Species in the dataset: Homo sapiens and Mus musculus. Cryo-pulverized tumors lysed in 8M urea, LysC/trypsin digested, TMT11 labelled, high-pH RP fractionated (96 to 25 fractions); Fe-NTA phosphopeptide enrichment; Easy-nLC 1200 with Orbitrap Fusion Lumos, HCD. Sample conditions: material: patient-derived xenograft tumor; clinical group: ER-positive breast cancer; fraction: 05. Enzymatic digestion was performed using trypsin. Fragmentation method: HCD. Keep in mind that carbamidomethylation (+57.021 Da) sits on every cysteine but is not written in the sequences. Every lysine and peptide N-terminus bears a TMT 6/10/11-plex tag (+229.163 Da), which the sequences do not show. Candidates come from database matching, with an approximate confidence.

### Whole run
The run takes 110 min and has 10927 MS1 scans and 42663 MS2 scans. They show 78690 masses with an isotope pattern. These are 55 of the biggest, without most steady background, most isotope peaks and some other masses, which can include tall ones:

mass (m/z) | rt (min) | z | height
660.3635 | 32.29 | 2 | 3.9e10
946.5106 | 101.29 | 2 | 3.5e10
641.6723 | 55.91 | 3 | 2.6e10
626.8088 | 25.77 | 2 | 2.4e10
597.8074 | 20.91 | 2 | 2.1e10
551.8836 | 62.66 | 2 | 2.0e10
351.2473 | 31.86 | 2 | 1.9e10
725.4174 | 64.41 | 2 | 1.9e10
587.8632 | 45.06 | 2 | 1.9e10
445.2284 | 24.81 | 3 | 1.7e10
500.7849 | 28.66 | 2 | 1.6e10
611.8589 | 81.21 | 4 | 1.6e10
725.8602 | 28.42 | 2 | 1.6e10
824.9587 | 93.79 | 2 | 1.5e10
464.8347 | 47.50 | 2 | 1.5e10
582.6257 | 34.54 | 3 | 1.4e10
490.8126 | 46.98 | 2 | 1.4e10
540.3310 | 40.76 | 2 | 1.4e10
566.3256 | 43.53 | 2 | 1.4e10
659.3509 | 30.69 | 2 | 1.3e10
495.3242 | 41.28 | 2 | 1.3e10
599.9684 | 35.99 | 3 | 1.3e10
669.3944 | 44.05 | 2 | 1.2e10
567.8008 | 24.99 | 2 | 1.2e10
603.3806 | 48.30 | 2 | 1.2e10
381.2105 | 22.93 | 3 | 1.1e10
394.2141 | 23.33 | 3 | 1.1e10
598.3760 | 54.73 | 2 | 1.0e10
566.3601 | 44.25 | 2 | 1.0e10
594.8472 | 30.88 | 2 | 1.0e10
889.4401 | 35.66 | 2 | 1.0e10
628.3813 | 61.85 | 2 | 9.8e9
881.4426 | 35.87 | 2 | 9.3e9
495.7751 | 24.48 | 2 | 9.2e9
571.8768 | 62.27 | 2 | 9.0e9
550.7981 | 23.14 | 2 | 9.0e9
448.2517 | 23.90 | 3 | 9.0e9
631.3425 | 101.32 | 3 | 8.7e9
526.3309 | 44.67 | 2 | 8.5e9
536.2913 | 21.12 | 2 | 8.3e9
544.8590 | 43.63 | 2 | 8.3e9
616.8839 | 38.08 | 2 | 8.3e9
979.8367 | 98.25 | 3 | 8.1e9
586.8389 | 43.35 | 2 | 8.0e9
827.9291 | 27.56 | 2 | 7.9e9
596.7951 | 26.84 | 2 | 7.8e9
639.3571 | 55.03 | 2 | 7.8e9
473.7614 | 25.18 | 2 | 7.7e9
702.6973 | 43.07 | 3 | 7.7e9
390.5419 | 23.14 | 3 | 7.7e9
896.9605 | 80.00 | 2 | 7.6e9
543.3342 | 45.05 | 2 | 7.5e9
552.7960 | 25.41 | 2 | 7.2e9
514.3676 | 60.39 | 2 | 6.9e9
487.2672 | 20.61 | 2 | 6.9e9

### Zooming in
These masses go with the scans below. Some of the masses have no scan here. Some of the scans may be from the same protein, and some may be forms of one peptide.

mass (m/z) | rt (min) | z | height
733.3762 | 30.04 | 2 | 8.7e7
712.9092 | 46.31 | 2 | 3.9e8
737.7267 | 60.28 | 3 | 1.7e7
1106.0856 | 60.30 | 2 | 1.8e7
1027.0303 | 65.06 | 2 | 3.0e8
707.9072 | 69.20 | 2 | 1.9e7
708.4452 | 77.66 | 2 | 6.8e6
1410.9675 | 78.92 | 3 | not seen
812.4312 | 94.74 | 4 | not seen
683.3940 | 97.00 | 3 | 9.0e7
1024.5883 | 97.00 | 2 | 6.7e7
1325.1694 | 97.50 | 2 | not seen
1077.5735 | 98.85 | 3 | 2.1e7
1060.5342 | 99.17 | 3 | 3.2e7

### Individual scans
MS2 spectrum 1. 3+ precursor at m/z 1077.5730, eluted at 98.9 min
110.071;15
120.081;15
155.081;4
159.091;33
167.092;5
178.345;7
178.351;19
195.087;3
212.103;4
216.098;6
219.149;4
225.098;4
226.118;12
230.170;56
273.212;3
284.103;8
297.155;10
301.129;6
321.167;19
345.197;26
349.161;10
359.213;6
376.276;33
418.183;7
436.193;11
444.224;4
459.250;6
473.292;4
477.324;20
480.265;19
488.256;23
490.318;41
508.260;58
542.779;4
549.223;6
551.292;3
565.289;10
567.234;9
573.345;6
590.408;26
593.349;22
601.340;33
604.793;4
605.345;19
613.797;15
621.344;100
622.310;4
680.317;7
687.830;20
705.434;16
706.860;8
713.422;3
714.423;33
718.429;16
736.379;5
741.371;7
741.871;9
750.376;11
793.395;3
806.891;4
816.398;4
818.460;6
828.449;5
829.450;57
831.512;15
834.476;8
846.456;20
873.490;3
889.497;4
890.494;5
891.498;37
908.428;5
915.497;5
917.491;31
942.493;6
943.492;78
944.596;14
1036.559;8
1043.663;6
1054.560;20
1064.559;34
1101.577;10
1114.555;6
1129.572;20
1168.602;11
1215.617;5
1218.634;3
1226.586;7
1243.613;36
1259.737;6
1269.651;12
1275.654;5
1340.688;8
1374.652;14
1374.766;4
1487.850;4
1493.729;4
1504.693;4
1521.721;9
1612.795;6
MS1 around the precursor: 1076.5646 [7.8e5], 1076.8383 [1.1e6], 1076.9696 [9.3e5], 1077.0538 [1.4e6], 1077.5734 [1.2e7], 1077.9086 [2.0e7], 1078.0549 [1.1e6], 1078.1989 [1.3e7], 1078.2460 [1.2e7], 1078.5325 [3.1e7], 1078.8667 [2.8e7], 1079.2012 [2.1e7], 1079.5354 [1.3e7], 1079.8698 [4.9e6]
Sequence: DYIPQAFPGGHSMILDSEVLLIDNK [99%]
Protein: DNA ligase 3 (LIG3, P49916)
Explained peaks:
  110.071 immonium H
  120.081 immonium F
  212.103 PGG internal
  230.170 cleaved tag
  297.155 PQA internal
  345.197 b1
  349.161 PGGH internal
  376.276 y1
  436.193 PGGHS internal
  444.224 PQAF internal
  473.292 y2-NH3
  480.265 a2
  490.318 y2
  508.260 b2
  567.234 PGGHSM internal
  593.349 a3
  605.345 y3
  621.344 b3
  706.860 b11++
  718.429 y4
  741.371 b12-H2O++
  741.871 b12-H2O++ iso1
  750.376 b12++
  806.891 b13-H2O++
  818.460 a5
  828.449 b5-H2O
  831.512 y5
  846.456 b5
  889.497 a6
  890.494 a6 iso1
  917.491 b6
  944.596 y6
  1036.559 a7
  1043.663 y7
  1064.559 b7
  1218.634 b9
  1259.737 y9
  1275.654 b10
  1374.766 y10
  1487.850 y11

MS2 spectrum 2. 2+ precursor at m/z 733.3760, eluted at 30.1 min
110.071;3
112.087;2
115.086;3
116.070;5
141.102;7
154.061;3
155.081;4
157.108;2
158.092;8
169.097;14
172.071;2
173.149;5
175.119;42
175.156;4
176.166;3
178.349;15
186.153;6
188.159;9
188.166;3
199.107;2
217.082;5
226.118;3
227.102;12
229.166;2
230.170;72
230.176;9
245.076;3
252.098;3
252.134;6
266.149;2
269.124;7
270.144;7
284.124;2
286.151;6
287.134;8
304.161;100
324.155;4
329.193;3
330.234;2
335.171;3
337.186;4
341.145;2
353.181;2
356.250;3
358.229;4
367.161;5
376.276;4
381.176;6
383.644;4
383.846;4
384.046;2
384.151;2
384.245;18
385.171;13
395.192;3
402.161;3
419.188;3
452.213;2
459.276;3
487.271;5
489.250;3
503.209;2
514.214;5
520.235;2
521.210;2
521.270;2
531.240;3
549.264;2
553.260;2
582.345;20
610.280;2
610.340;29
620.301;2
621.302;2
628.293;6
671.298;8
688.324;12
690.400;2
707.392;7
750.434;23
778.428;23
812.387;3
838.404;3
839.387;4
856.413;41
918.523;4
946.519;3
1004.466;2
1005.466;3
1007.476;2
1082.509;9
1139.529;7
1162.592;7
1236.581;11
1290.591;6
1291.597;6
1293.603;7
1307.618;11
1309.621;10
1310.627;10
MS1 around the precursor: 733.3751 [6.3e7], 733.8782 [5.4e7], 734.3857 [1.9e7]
Sequence: PGPEPAPATDER [99%]
Protein: Plectin (PLEC, Q15149)
Explained peaks:
  112.087 immonium R-NH3
  141.102 PA-CO internal
  155.081 GP internal
  157.108 y1-H2O
  158.092 y1-NH3
  169.097 PA internal
  175.119 y1
  199.107 PE-CO internal
  217.082 TD internal
  227.102 PE internal
  230.170 cleaved tag
  245.076 DE internal
  252.134 PAT-H2O internal
  266.149 PAP internal
  270.144 PAT internal
  284.124 GPE internal
  286.151 y2-H2O
  287.134 y2-NH3
  304.161 y2
  324.155 PEP internal
  337.186 PAPA internal
  356.250 a2
  381.176 GPEP internal
  384.245 b2
  385.171 PATD internal
  395.192 PEPA internal
  402.161 y3-NH3
  419.188 y3
  503.209 y4-NH3
  514.214 PATDE internal
  520.235 y4
  553.260 PAPATD internal
  582.345 a4
  610.340 b4
  671.298 y6-NH3
  688.324 y6
  707.392 b5
  750.434 a6
  778.428 b6
  838.404 y8-H2O
  839.387 y8-NH3
  856.413 y8
  918.523 a8
  946.519 b8
  1082.509 y10
  1139.529 y11
  1162.592 b10

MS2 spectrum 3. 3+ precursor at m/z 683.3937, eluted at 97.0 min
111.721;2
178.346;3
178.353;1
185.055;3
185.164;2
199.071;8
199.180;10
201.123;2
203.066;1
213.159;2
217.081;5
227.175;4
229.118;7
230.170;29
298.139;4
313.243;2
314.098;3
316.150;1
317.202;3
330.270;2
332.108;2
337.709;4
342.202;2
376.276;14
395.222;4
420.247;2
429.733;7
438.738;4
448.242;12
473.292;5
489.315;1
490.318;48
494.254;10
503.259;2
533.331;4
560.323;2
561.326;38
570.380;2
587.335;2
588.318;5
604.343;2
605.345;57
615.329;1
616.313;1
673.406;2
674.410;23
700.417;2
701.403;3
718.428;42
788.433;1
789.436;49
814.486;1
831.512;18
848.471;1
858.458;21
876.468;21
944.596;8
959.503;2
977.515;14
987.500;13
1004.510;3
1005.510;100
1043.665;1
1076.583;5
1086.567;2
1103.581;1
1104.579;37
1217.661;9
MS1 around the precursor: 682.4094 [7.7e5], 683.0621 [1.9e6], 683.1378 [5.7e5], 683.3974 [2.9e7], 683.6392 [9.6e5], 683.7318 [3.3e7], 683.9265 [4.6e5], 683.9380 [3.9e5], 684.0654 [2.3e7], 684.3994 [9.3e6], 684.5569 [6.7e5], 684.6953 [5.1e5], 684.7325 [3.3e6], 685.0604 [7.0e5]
Against scan 1, this peptide measures about 1182.54 Da lighter. Shared peaks include that scan's y1, y2, y3, y4, y5, y6 and y7.
Sequence: SMILDSEVLLIDNK [99%]
Protein: DNA ligase 3 (LIG3, P49916)
Explained peaks:
  185.055 DS-H2O internal
  185.164 VL-CO internal
  199.071 SE-H2O internal
  199.180 IL-CO internal
  201.123 LD-CO internal
  203.066 DS internal
  213.159 VL internal
  217.081 SE internal
  227.175 IL internal
  229.118 LD internal
  230.170 cleaved tag
  298.139 LDS-H2O internal
  314.098 DSE-H2O internal
  316.150 LDS internal
  317.202 b1
  332.108 DSE internal
  342.202 ILD internal
  376.276 y1
  420.247 a2
  448.242 b2
  473.292 y2-NH3
  490.318 y2
  533.331 a3
  561.326 b3
  587.335 y3-H2O
  588.318 y3-NH3
  605.345 y3
  674.410 b4
  700.417 y4-H2O
  701.403 y4-NH3
  718.428 y4
  789.436 b5
  814.486 y5-NH3
  831.512 y5
  848.471 a6
  858.458 b6-H2O
  876.468 b6
  944.596 y6
  977.515 a7
  987.500 b7-H2O
  1005.510 b7
  1043.665 y7
  1076.583 a8
  1086.567 b8-H2O
  1104.579 b8
  1217.661 b9

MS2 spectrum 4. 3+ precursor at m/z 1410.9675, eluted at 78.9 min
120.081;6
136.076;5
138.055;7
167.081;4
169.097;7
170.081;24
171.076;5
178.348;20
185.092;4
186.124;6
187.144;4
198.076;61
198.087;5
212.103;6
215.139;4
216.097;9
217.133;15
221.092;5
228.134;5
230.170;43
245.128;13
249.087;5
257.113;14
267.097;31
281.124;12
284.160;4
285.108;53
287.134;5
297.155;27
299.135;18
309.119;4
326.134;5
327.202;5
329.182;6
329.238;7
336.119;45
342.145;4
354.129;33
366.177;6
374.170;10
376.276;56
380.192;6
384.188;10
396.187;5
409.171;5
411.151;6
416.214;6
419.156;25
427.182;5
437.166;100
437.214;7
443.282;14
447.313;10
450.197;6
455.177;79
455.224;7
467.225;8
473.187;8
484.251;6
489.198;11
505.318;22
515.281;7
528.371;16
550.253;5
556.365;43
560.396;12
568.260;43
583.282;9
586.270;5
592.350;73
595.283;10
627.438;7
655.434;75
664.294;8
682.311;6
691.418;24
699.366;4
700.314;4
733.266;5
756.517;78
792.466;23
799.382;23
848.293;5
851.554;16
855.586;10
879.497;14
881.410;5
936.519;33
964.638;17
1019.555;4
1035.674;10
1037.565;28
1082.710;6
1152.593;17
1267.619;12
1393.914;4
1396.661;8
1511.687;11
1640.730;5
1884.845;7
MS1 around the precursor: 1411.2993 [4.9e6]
Sequence: no confident match

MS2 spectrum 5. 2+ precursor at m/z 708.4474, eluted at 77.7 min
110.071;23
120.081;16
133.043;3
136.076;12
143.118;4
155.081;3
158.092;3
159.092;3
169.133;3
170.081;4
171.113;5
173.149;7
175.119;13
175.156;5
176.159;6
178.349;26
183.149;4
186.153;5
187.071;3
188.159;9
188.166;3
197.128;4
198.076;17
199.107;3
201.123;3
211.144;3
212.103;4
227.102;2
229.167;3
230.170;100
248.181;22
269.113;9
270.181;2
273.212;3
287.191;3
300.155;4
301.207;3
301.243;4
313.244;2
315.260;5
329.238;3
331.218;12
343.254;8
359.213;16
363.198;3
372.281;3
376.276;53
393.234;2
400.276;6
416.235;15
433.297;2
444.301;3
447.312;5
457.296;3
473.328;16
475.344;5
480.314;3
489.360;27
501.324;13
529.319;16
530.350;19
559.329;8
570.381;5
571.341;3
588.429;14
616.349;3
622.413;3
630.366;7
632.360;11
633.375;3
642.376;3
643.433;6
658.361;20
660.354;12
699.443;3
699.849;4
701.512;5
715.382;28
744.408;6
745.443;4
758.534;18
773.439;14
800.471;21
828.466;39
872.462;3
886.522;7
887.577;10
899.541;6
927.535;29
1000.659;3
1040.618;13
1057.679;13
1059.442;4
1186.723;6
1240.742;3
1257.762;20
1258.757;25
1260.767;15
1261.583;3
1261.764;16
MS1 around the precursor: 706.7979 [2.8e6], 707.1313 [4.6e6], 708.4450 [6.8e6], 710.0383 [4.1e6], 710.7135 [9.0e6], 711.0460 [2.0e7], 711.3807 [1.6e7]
Sequence: EGLEGLVLK [99%]
Protein: DNA ligase 3 (LIG3, P49916)
Explained peaks:
  230.170 cleaved tag
  270.181 GLV internal
  300.155 GLE internal
  331.218 a1
  359.213 b1
  376.276 y1
  416.235 b2
  489.360 y2
  501.324 a3
  529.319 b3
  588.429 y3
  630.366 a4
  658.361 b4
  699.443 parent-H2O++
  701.512 y4
  715.382 b5
  758.534 y5
  800.471 a6
  828.466 b6
  887.577 y6
  899.541 a7
  927.535 b7
  1000.659 y7
  1040.618 b8
  1057.679 y8

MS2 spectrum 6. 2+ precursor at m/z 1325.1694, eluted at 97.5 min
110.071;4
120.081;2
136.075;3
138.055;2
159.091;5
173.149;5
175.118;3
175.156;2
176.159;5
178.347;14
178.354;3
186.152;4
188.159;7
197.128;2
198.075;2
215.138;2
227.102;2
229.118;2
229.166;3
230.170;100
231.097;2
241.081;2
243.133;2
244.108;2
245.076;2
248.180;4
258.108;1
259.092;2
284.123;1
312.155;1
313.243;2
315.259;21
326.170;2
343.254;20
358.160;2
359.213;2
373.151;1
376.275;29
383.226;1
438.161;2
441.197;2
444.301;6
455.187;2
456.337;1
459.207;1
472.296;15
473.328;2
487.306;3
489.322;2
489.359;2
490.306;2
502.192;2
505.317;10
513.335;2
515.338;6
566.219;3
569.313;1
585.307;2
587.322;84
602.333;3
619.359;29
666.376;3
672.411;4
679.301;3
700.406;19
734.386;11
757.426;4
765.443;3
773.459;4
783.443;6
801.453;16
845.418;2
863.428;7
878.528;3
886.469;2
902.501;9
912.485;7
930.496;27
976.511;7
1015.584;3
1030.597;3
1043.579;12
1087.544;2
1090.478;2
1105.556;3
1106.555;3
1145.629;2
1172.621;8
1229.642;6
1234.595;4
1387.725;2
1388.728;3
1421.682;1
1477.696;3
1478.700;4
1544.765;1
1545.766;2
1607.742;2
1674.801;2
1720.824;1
Sequence: IEDLTELEGWEELEDNEK [90%]
Protein: DNA ligase 3 (LIG3, P49916)
Explained peaks:
  159.091 immonium W
  197.128 LT-H2O internal
  215.138 LT internal
  229.118 DL internal
  230.170 cleaved tag
  231.097 TE internal
  241.081 EE-H2O internal
  243.133 EL internal
  244.108 GW internal
  245.076 ED internal
  259.092 EE internal
  315.259 a1
  343.254 b1
  358.160 EDL internal
  373.151 EGW internal
  376.275 y1
  444.301 a2
  459.207 EDLT internal
  472.296 b2
  487.306 y2-H2O
  502.192 EGWE internal
  505.317 y2
  569.313 b3-H2O
  587.322 b3
  602.333 y3-NH3
  619.359 y3
  672.411 a4
  700.406 b4
  734.386 y4
  773.459 a5
  783.443 b5-H2O
  801.453 b5
  845.418 y5-H2O
  863.428 y5
  902.501 a6
  912.485 b6-H2O
  930.496 b6
  976.511 y6
  1015.584 a7
  1043.579 b7
  1087.544 y7-H2O
  1105.556 y7
  1106.555 y7 iso1
  1172.621 b8
  1229.642 b9
  1234.595 y8
  1477.696 y10
  1478.700 y10 iso1
  1544.765 b11
  1545.766 b11 iso1

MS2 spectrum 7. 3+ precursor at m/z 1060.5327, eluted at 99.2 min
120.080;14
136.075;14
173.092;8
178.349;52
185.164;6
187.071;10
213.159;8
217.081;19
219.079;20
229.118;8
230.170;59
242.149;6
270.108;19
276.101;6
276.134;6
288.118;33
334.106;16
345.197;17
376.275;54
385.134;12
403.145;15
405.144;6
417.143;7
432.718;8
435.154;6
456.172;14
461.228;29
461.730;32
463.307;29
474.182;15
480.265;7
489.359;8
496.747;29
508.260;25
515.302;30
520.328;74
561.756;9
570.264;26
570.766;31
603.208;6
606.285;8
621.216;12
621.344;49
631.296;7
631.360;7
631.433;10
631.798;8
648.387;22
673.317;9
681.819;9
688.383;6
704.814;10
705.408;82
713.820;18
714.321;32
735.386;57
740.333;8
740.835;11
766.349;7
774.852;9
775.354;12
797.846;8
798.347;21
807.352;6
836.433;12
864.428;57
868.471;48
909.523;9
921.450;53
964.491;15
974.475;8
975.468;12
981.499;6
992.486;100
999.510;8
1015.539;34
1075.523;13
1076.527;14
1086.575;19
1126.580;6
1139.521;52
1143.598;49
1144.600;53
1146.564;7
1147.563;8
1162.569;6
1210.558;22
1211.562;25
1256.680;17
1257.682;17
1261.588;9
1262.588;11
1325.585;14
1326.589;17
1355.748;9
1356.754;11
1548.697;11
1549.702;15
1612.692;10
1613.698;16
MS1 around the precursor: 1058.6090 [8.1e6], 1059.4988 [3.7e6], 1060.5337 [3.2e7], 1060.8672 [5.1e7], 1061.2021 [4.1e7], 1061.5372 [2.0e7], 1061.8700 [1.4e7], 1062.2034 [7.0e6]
Sequence: DYLNEGAM[+15.9949]ADTADLVVLGAFYGQGSK [99%]
Protein: DNA ligase 3 (LIG3, P49916)
Explained peaks:
  120.080 immonium F
  136.075 immonium Y
  173.092 TA internal
  185.164 LV-CO internal
  187.071 EG internal
  213.159 LV internal
  217.081 DT internal
  219.079 AM[+15.9949] internal
  229.118 DL internal
  230.170 cleaved tag
  242.149 LGA internal
  270.108 ADT-H2O internal
  276.101 GAM[+15.9949] internal
  276.134 GAF internal
  288.118 ADT internal
  334.106 M[+15.9949]AD internal
  345.197 b1
  376.275 y1
  403.145 DTAD internal
  405.144 EGAM[+15.9949] internal
  435.154 M[+15.9949]ADT internal
  463.307 y2
  480.265 a2
  508.260 b2
  520.328 y3
  621.344 b3
  631.360 y4-NH3
  648.387 y4
  688.383 y5-NH3
  705.408 y5
  735.386 b4
  836.433 a5
  864.428 b5
  868.471 y6
  921.450 b6
  964.491 a7
  974.475 b7-H2O
  975.468 b7-NH3
  992.486 b7
  1015.539 y7
  1075.523 b8-CH4SO
  1076.527 b8-CH4SO iso1
  1086.575 y8
  1126.580 y9-NH3
  1139.521 b8
  1143.598 y9
  1144.600 y9 iso1
  1146.564 b9-CH4SO
  1147.563 b9-CH4SO iso1
  1210.558 b9
  1211.562 b9 iso1
  1256.680 y10
  1257.682 y10 iso1
  1261.588 b10-CH4SO
  1262.588 b10-CH4SO iso1
  1325.585 b10
  1326.589 b10 iso1
  1355.748 y11
  1356.754 y11 iso1
  1548.697 b13-CH4SO
  1549.702 b13-CH4SO iso1
  1612.692 b13
  1613.698 b13 iso1

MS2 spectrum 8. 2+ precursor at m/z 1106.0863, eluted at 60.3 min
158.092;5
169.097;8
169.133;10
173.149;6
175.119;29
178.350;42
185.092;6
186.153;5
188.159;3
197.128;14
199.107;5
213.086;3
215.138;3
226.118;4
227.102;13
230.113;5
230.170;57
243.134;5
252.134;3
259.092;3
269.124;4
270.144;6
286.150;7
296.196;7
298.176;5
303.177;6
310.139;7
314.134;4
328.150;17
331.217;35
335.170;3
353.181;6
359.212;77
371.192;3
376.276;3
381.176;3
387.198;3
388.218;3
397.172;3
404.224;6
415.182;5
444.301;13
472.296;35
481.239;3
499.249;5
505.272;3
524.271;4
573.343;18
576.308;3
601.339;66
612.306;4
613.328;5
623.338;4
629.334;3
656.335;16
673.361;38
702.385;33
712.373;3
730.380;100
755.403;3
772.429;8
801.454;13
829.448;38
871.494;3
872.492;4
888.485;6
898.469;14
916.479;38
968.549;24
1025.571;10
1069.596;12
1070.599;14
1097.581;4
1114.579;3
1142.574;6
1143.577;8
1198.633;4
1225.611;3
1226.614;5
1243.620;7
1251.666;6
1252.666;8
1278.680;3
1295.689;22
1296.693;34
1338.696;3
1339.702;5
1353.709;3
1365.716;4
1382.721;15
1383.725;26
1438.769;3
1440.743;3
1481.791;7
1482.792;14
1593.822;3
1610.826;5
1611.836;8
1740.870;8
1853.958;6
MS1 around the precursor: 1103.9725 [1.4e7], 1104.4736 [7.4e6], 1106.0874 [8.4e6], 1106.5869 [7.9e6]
Sequence: ELEEVSPETPVVPATTQR [99%]
Protein: Plectin (PLEC, Q15149)
Explained peaks:
  158.092 y1-NH3
  169.097 PA internal
  169.133 PV-CO internal
  175.119 y1
  185.092 SP internal
  197.128 PV internal
  199.107 TP internal
  215.138 LE-CO internal
  227.102 PE internal
  230.113 TQ internal
  230.170 cleaved tag
  243.134 LE internal
  252.134 PAT-H2O internal
  259.092 EE internal
  270.144 PAT internal
  286.150 y2-NH3
  296.196 PVV internal
  298.176 TPV internal
  303.177 y2
  310.139 PET-H2O internal
  314.134 SPE internal
  328.150 PET internal
  331.217 a1
  359.212 b1
  371.192 PATT internal
  387.198 y3-NH3
  404.224 y3
  415.182 SPET internal
  444.301 a2
  472.296 b2
  499.249 PATTQ internal
  505.272 y4
  524.271 PETPV internal
  573.343 a3
  576.308 y5
  601.339 b3
  623.338 PETPVV internal
  656.335 y6-NH3
  673.361 y6
  702.385 a4
  712.373 b4-H2O
  730.380 b4
  755.403 y7-NH3
  772.429 y7
  801.454 a5
  829.448 b5
  871.494 y8
  888.485 a6
  898.469 b6-H2O
  916.479 b6
  968.549 y9
  1069.596 y10
  1070.599 y10 iso1
  1097.581 parent-NH3++
  1114.579 a8
  1142.574 b8
  1143.577 b8 iso1
  1198.633 y11
  1225.611 b9-H2O
  1243.620 b9
  1295.689 y12
  1296.693 y12 iso1
  1382.721 y13
  1481.791 y14
  1610.826 y15
  1611.836 y15 iso1

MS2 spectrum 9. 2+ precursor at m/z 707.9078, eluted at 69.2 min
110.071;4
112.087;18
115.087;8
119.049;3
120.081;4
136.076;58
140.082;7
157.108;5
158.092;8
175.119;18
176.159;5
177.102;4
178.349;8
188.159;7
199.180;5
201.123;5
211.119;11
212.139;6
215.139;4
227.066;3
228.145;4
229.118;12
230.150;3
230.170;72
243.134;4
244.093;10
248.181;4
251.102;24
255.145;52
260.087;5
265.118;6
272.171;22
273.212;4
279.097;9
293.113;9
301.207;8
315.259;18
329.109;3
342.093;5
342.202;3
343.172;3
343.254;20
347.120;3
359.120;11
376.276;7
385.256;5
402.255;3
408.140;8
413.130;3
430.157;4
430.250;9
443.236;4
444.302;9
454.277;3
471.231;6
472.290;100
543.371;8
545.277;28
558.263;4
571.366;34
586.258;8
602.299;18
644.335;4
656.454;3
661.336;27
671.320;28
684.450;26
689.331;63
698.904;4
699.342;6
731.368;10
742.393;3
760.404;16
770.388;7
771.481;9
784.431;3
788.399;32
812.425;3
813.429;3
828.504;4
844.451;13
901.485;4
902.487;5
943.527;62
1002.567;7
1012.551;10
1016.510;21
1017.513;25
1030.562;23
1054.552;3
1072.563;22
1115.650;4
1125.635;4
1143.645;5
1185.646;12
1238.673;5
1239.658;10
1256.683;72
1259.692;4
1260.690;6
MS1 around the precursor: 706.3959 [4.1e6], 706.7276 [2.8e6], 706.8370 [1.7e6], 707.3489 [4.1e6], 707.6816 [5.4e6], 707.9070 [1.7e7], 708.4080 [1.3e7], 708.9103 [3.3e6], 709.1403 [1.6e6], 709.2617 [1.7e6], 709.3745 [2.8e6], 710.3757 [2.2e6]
Sequence: LEVLSGDSLPR [99%]
Protein: Plectin (PLEC, Q15149)
Explained peaks:
  112.087 immonium R-NH3
  157.108 y1-H2O
  158.092 y1-NH3
  175.119 y1
  230.170 cleaved tag
  255.145 y2-NH3
  260.087 SGD internal
  272.171 y2
  315.259 a1
  342.202 EVL internal
  343.254 b1
  347.120 SGDS internal
  385.256 y3
  444.302 a2
  454.277 y4-H2O
  543.371 a3
  571.366 b3
  644.335 y6
  656.454 a4
  684.450 b4
  698.904 parent-H2O++
  731.368 y7
  771.481 b5
  828.504 b6
  844.451 y8
  943.527 b7
  1002.567 a8
  1012.551 b8-H2O
  1030.562 b8
  1054.552 y10-H2O
  1072.563 y10
  1115.650 a9
  1125.635 b9-H2O
  1143.645 b9

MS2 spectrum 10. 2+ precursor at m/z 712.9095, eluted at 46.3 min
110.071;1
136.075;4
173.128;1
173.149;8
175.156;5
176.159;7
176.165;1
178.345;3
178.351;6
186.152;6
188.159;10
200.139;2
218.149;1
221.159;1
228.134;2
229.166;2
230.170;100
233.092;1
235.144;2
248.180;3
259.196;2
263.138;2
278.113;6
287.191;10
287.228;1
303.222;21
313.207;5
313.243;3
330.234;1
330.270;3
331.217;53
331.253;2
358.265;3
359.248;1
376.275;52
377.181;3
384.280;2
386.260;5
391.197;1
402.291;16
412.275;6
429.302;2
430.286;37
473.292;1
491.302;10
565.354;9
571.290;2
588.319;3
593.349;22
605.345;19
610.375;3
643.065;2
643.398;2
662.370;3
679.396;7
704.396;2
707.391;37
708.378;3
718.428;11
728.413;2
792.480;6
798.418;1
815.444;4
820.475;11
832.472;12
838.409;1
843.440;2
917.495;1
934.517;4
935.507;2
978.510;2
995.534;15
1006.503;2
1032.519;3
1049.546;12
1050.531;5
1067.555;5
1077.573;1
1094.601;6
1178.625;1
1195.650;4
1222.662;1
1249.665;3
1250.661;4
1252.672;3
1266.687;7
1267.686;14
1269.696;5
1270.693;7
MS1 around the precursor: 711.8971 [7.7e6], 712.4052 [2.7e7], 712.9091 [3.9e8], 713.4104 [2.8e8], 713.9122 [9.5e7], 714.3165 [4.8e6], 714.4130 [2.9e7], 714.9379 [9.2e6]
Sequence: TVYNLNDK [99%]
Protein: DNA ligase 3 (LIG3, P49916)
Explained peaks:
  136.075 immonium Y
  200.139 NL-CO internal
  228.134 NL internal
  230.170 cleaved tag
  235.144 VY-CO internal
  263.138 VY internal
  278.113 YN internal
  303.222 a1
  331.217 b1
  358.265 y1-H2O
  359.248 y1-NH3
  376.275 y1
  377.181 VYN internal
  391.197 YNL internal
  402.291 a2
  412.275 b2-H2O
  430.286 b2
  473.292 y2-H2O
  491.302 y2
  565.354 a3
  588.319 y3-NH3
  593.349 b3
  605.345 y3
  679.396 a4
  704.396 parent-NH3++
  707.391 b4
  718.428 y4
  792.480 a5
  815.444 y5-NH3
  820.475 b5
  832.472 y5
  917.495 b6-NH3
  934.517 b6
  978.510 y6-NH3
  995.534 y6
  1032.519 b7-NH3
  1049.546 b7
  1077.573 y7-NH3
  1094.601 y7

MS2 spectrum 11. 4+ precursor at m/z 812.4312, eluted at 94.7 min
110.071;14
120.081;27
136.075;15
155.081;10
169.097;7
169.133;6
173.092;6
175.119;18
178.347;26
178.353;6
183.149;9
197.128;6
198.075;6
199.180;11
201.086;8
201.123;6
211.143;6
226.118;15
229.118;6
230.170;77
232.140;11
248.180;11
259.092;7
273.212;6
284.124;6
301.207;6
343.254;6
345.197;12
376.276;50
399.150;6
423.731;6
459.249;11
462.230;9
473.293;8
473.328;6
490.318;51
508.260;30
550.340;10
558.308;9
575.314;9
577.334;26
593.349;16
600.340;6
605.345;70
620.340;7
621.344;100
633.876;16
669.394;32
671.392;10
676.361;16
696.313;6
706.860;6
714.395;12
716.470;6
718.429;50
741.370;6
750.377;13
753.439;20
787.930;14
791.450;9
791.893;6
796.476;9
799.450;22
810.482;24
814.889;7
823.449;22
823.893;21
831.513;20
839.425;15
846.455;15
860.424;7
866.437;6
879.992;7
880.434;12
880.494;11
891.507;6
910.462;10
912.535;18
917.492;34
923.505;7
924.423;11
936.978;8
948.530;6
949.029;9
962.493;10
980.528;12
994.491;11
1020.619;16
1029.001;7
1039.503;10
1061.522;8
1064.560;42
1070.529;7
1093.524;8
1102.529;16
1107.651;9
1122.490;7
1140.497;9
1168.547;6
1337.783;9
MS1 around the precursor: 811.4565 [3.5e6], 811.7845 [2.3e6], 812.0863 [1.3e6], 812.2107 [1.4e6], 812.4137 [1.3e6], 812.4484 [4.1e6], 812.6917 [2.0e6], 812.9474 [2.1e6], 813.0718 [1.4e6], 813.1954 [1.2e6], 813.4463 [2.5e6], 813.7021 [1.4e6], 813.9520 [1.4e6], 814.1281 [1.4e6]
Against scan 1, this peptide measures about 16.00 Da heavier. Shared peaks include scan 1's b7, b11++, b12++, y1, y2, y3, y4 and y5.
Sequence: DYIPQAFPGGHSM[+15.9949]ILDSEVLLIDNK [99%]
Protein: DNA ligase 3 (LIG3, P49916)
Explained peaks:
  110.071 immonium H
  120.081 immonium F
  136.075 immonium Y
  155.081 PG internal
  183.149 IP-CO internal
  201.123 LD-CO internal
  211.143 IP internal
  226.118 PQ internal
  229.118 LD internal
  230.170 cleaved tag
  345.197 b1
  376.276 y1
  473.293 y2-NH3
  490.318 y2
  508.260 b2
  593.349 a3
  605.345 y3
  621.344 b3
  706.860 b11++
  718.429 y4
  741.370 b12-H2O++
  750.377 b12++
  814.889 b13-H2O++
  823.893 b13++
  831.513 y5
  846.455 b5
  880.434 b14++
  917.492 b6
  936.978 b15++
  994.491 b16++
  1029.001 b17-H2O++
  1064.560 b7
  1093.524 b18-H2O++
  1102.529 b18++

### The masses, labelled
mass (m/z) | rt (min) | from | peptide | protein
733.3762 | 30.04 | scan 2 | PGPEPAPATDER | PLEC
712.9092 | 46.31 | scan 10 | TVYNLNDK | LIG3
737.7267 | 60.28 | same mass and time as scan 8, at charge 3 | ELEEVSPETPVVPATTQR | PLEC
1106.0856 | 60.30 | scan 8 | ELEEVSPETPVVPATTQR | PLEC
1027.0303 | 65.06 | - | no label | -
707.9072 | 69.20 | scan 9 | LEVLSGDSLPR | PLEC
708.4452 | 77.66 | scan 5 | EGLEGLVLK | LIG3
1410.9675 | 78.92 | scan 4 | no label | -
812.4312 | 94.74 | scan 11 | DYIPQAFPGGHSM[+15.9949]ILDSEVLLIDNK | LIG3
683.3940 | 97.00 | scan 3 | SMILDSEVLLIDNK | LIG3
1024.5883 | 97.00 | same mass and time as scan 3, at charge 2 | SMILDSEVLLIDNK | LIG3
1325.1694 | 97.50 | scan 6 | IEDLTELEGWEELEDNEK | LIG3
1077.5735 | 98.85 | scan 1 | DYIPQAFPGGHSMILDSEVLLIDNK | LIG3
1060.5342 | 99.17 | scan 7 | DYLNEGAM[+15.9949]ADTADLVVLGAFYGQGSK | LIG3

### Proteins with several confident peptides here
- Scans 1, 3, 5, 6, 7, 10 and 11: 6 peptides of DNA ligase 3 (LIG3, P49916). These scans cover residues 157-174, 317-324, 543-567, 652-660 and 679-704 of its 1009 residues.
- Scans 2, 8 and 9: 3 peptides of Plectin (PLEC, Q15149). These scans cover residues 144-161, 166-177 and 217-227 of its 4684 residues.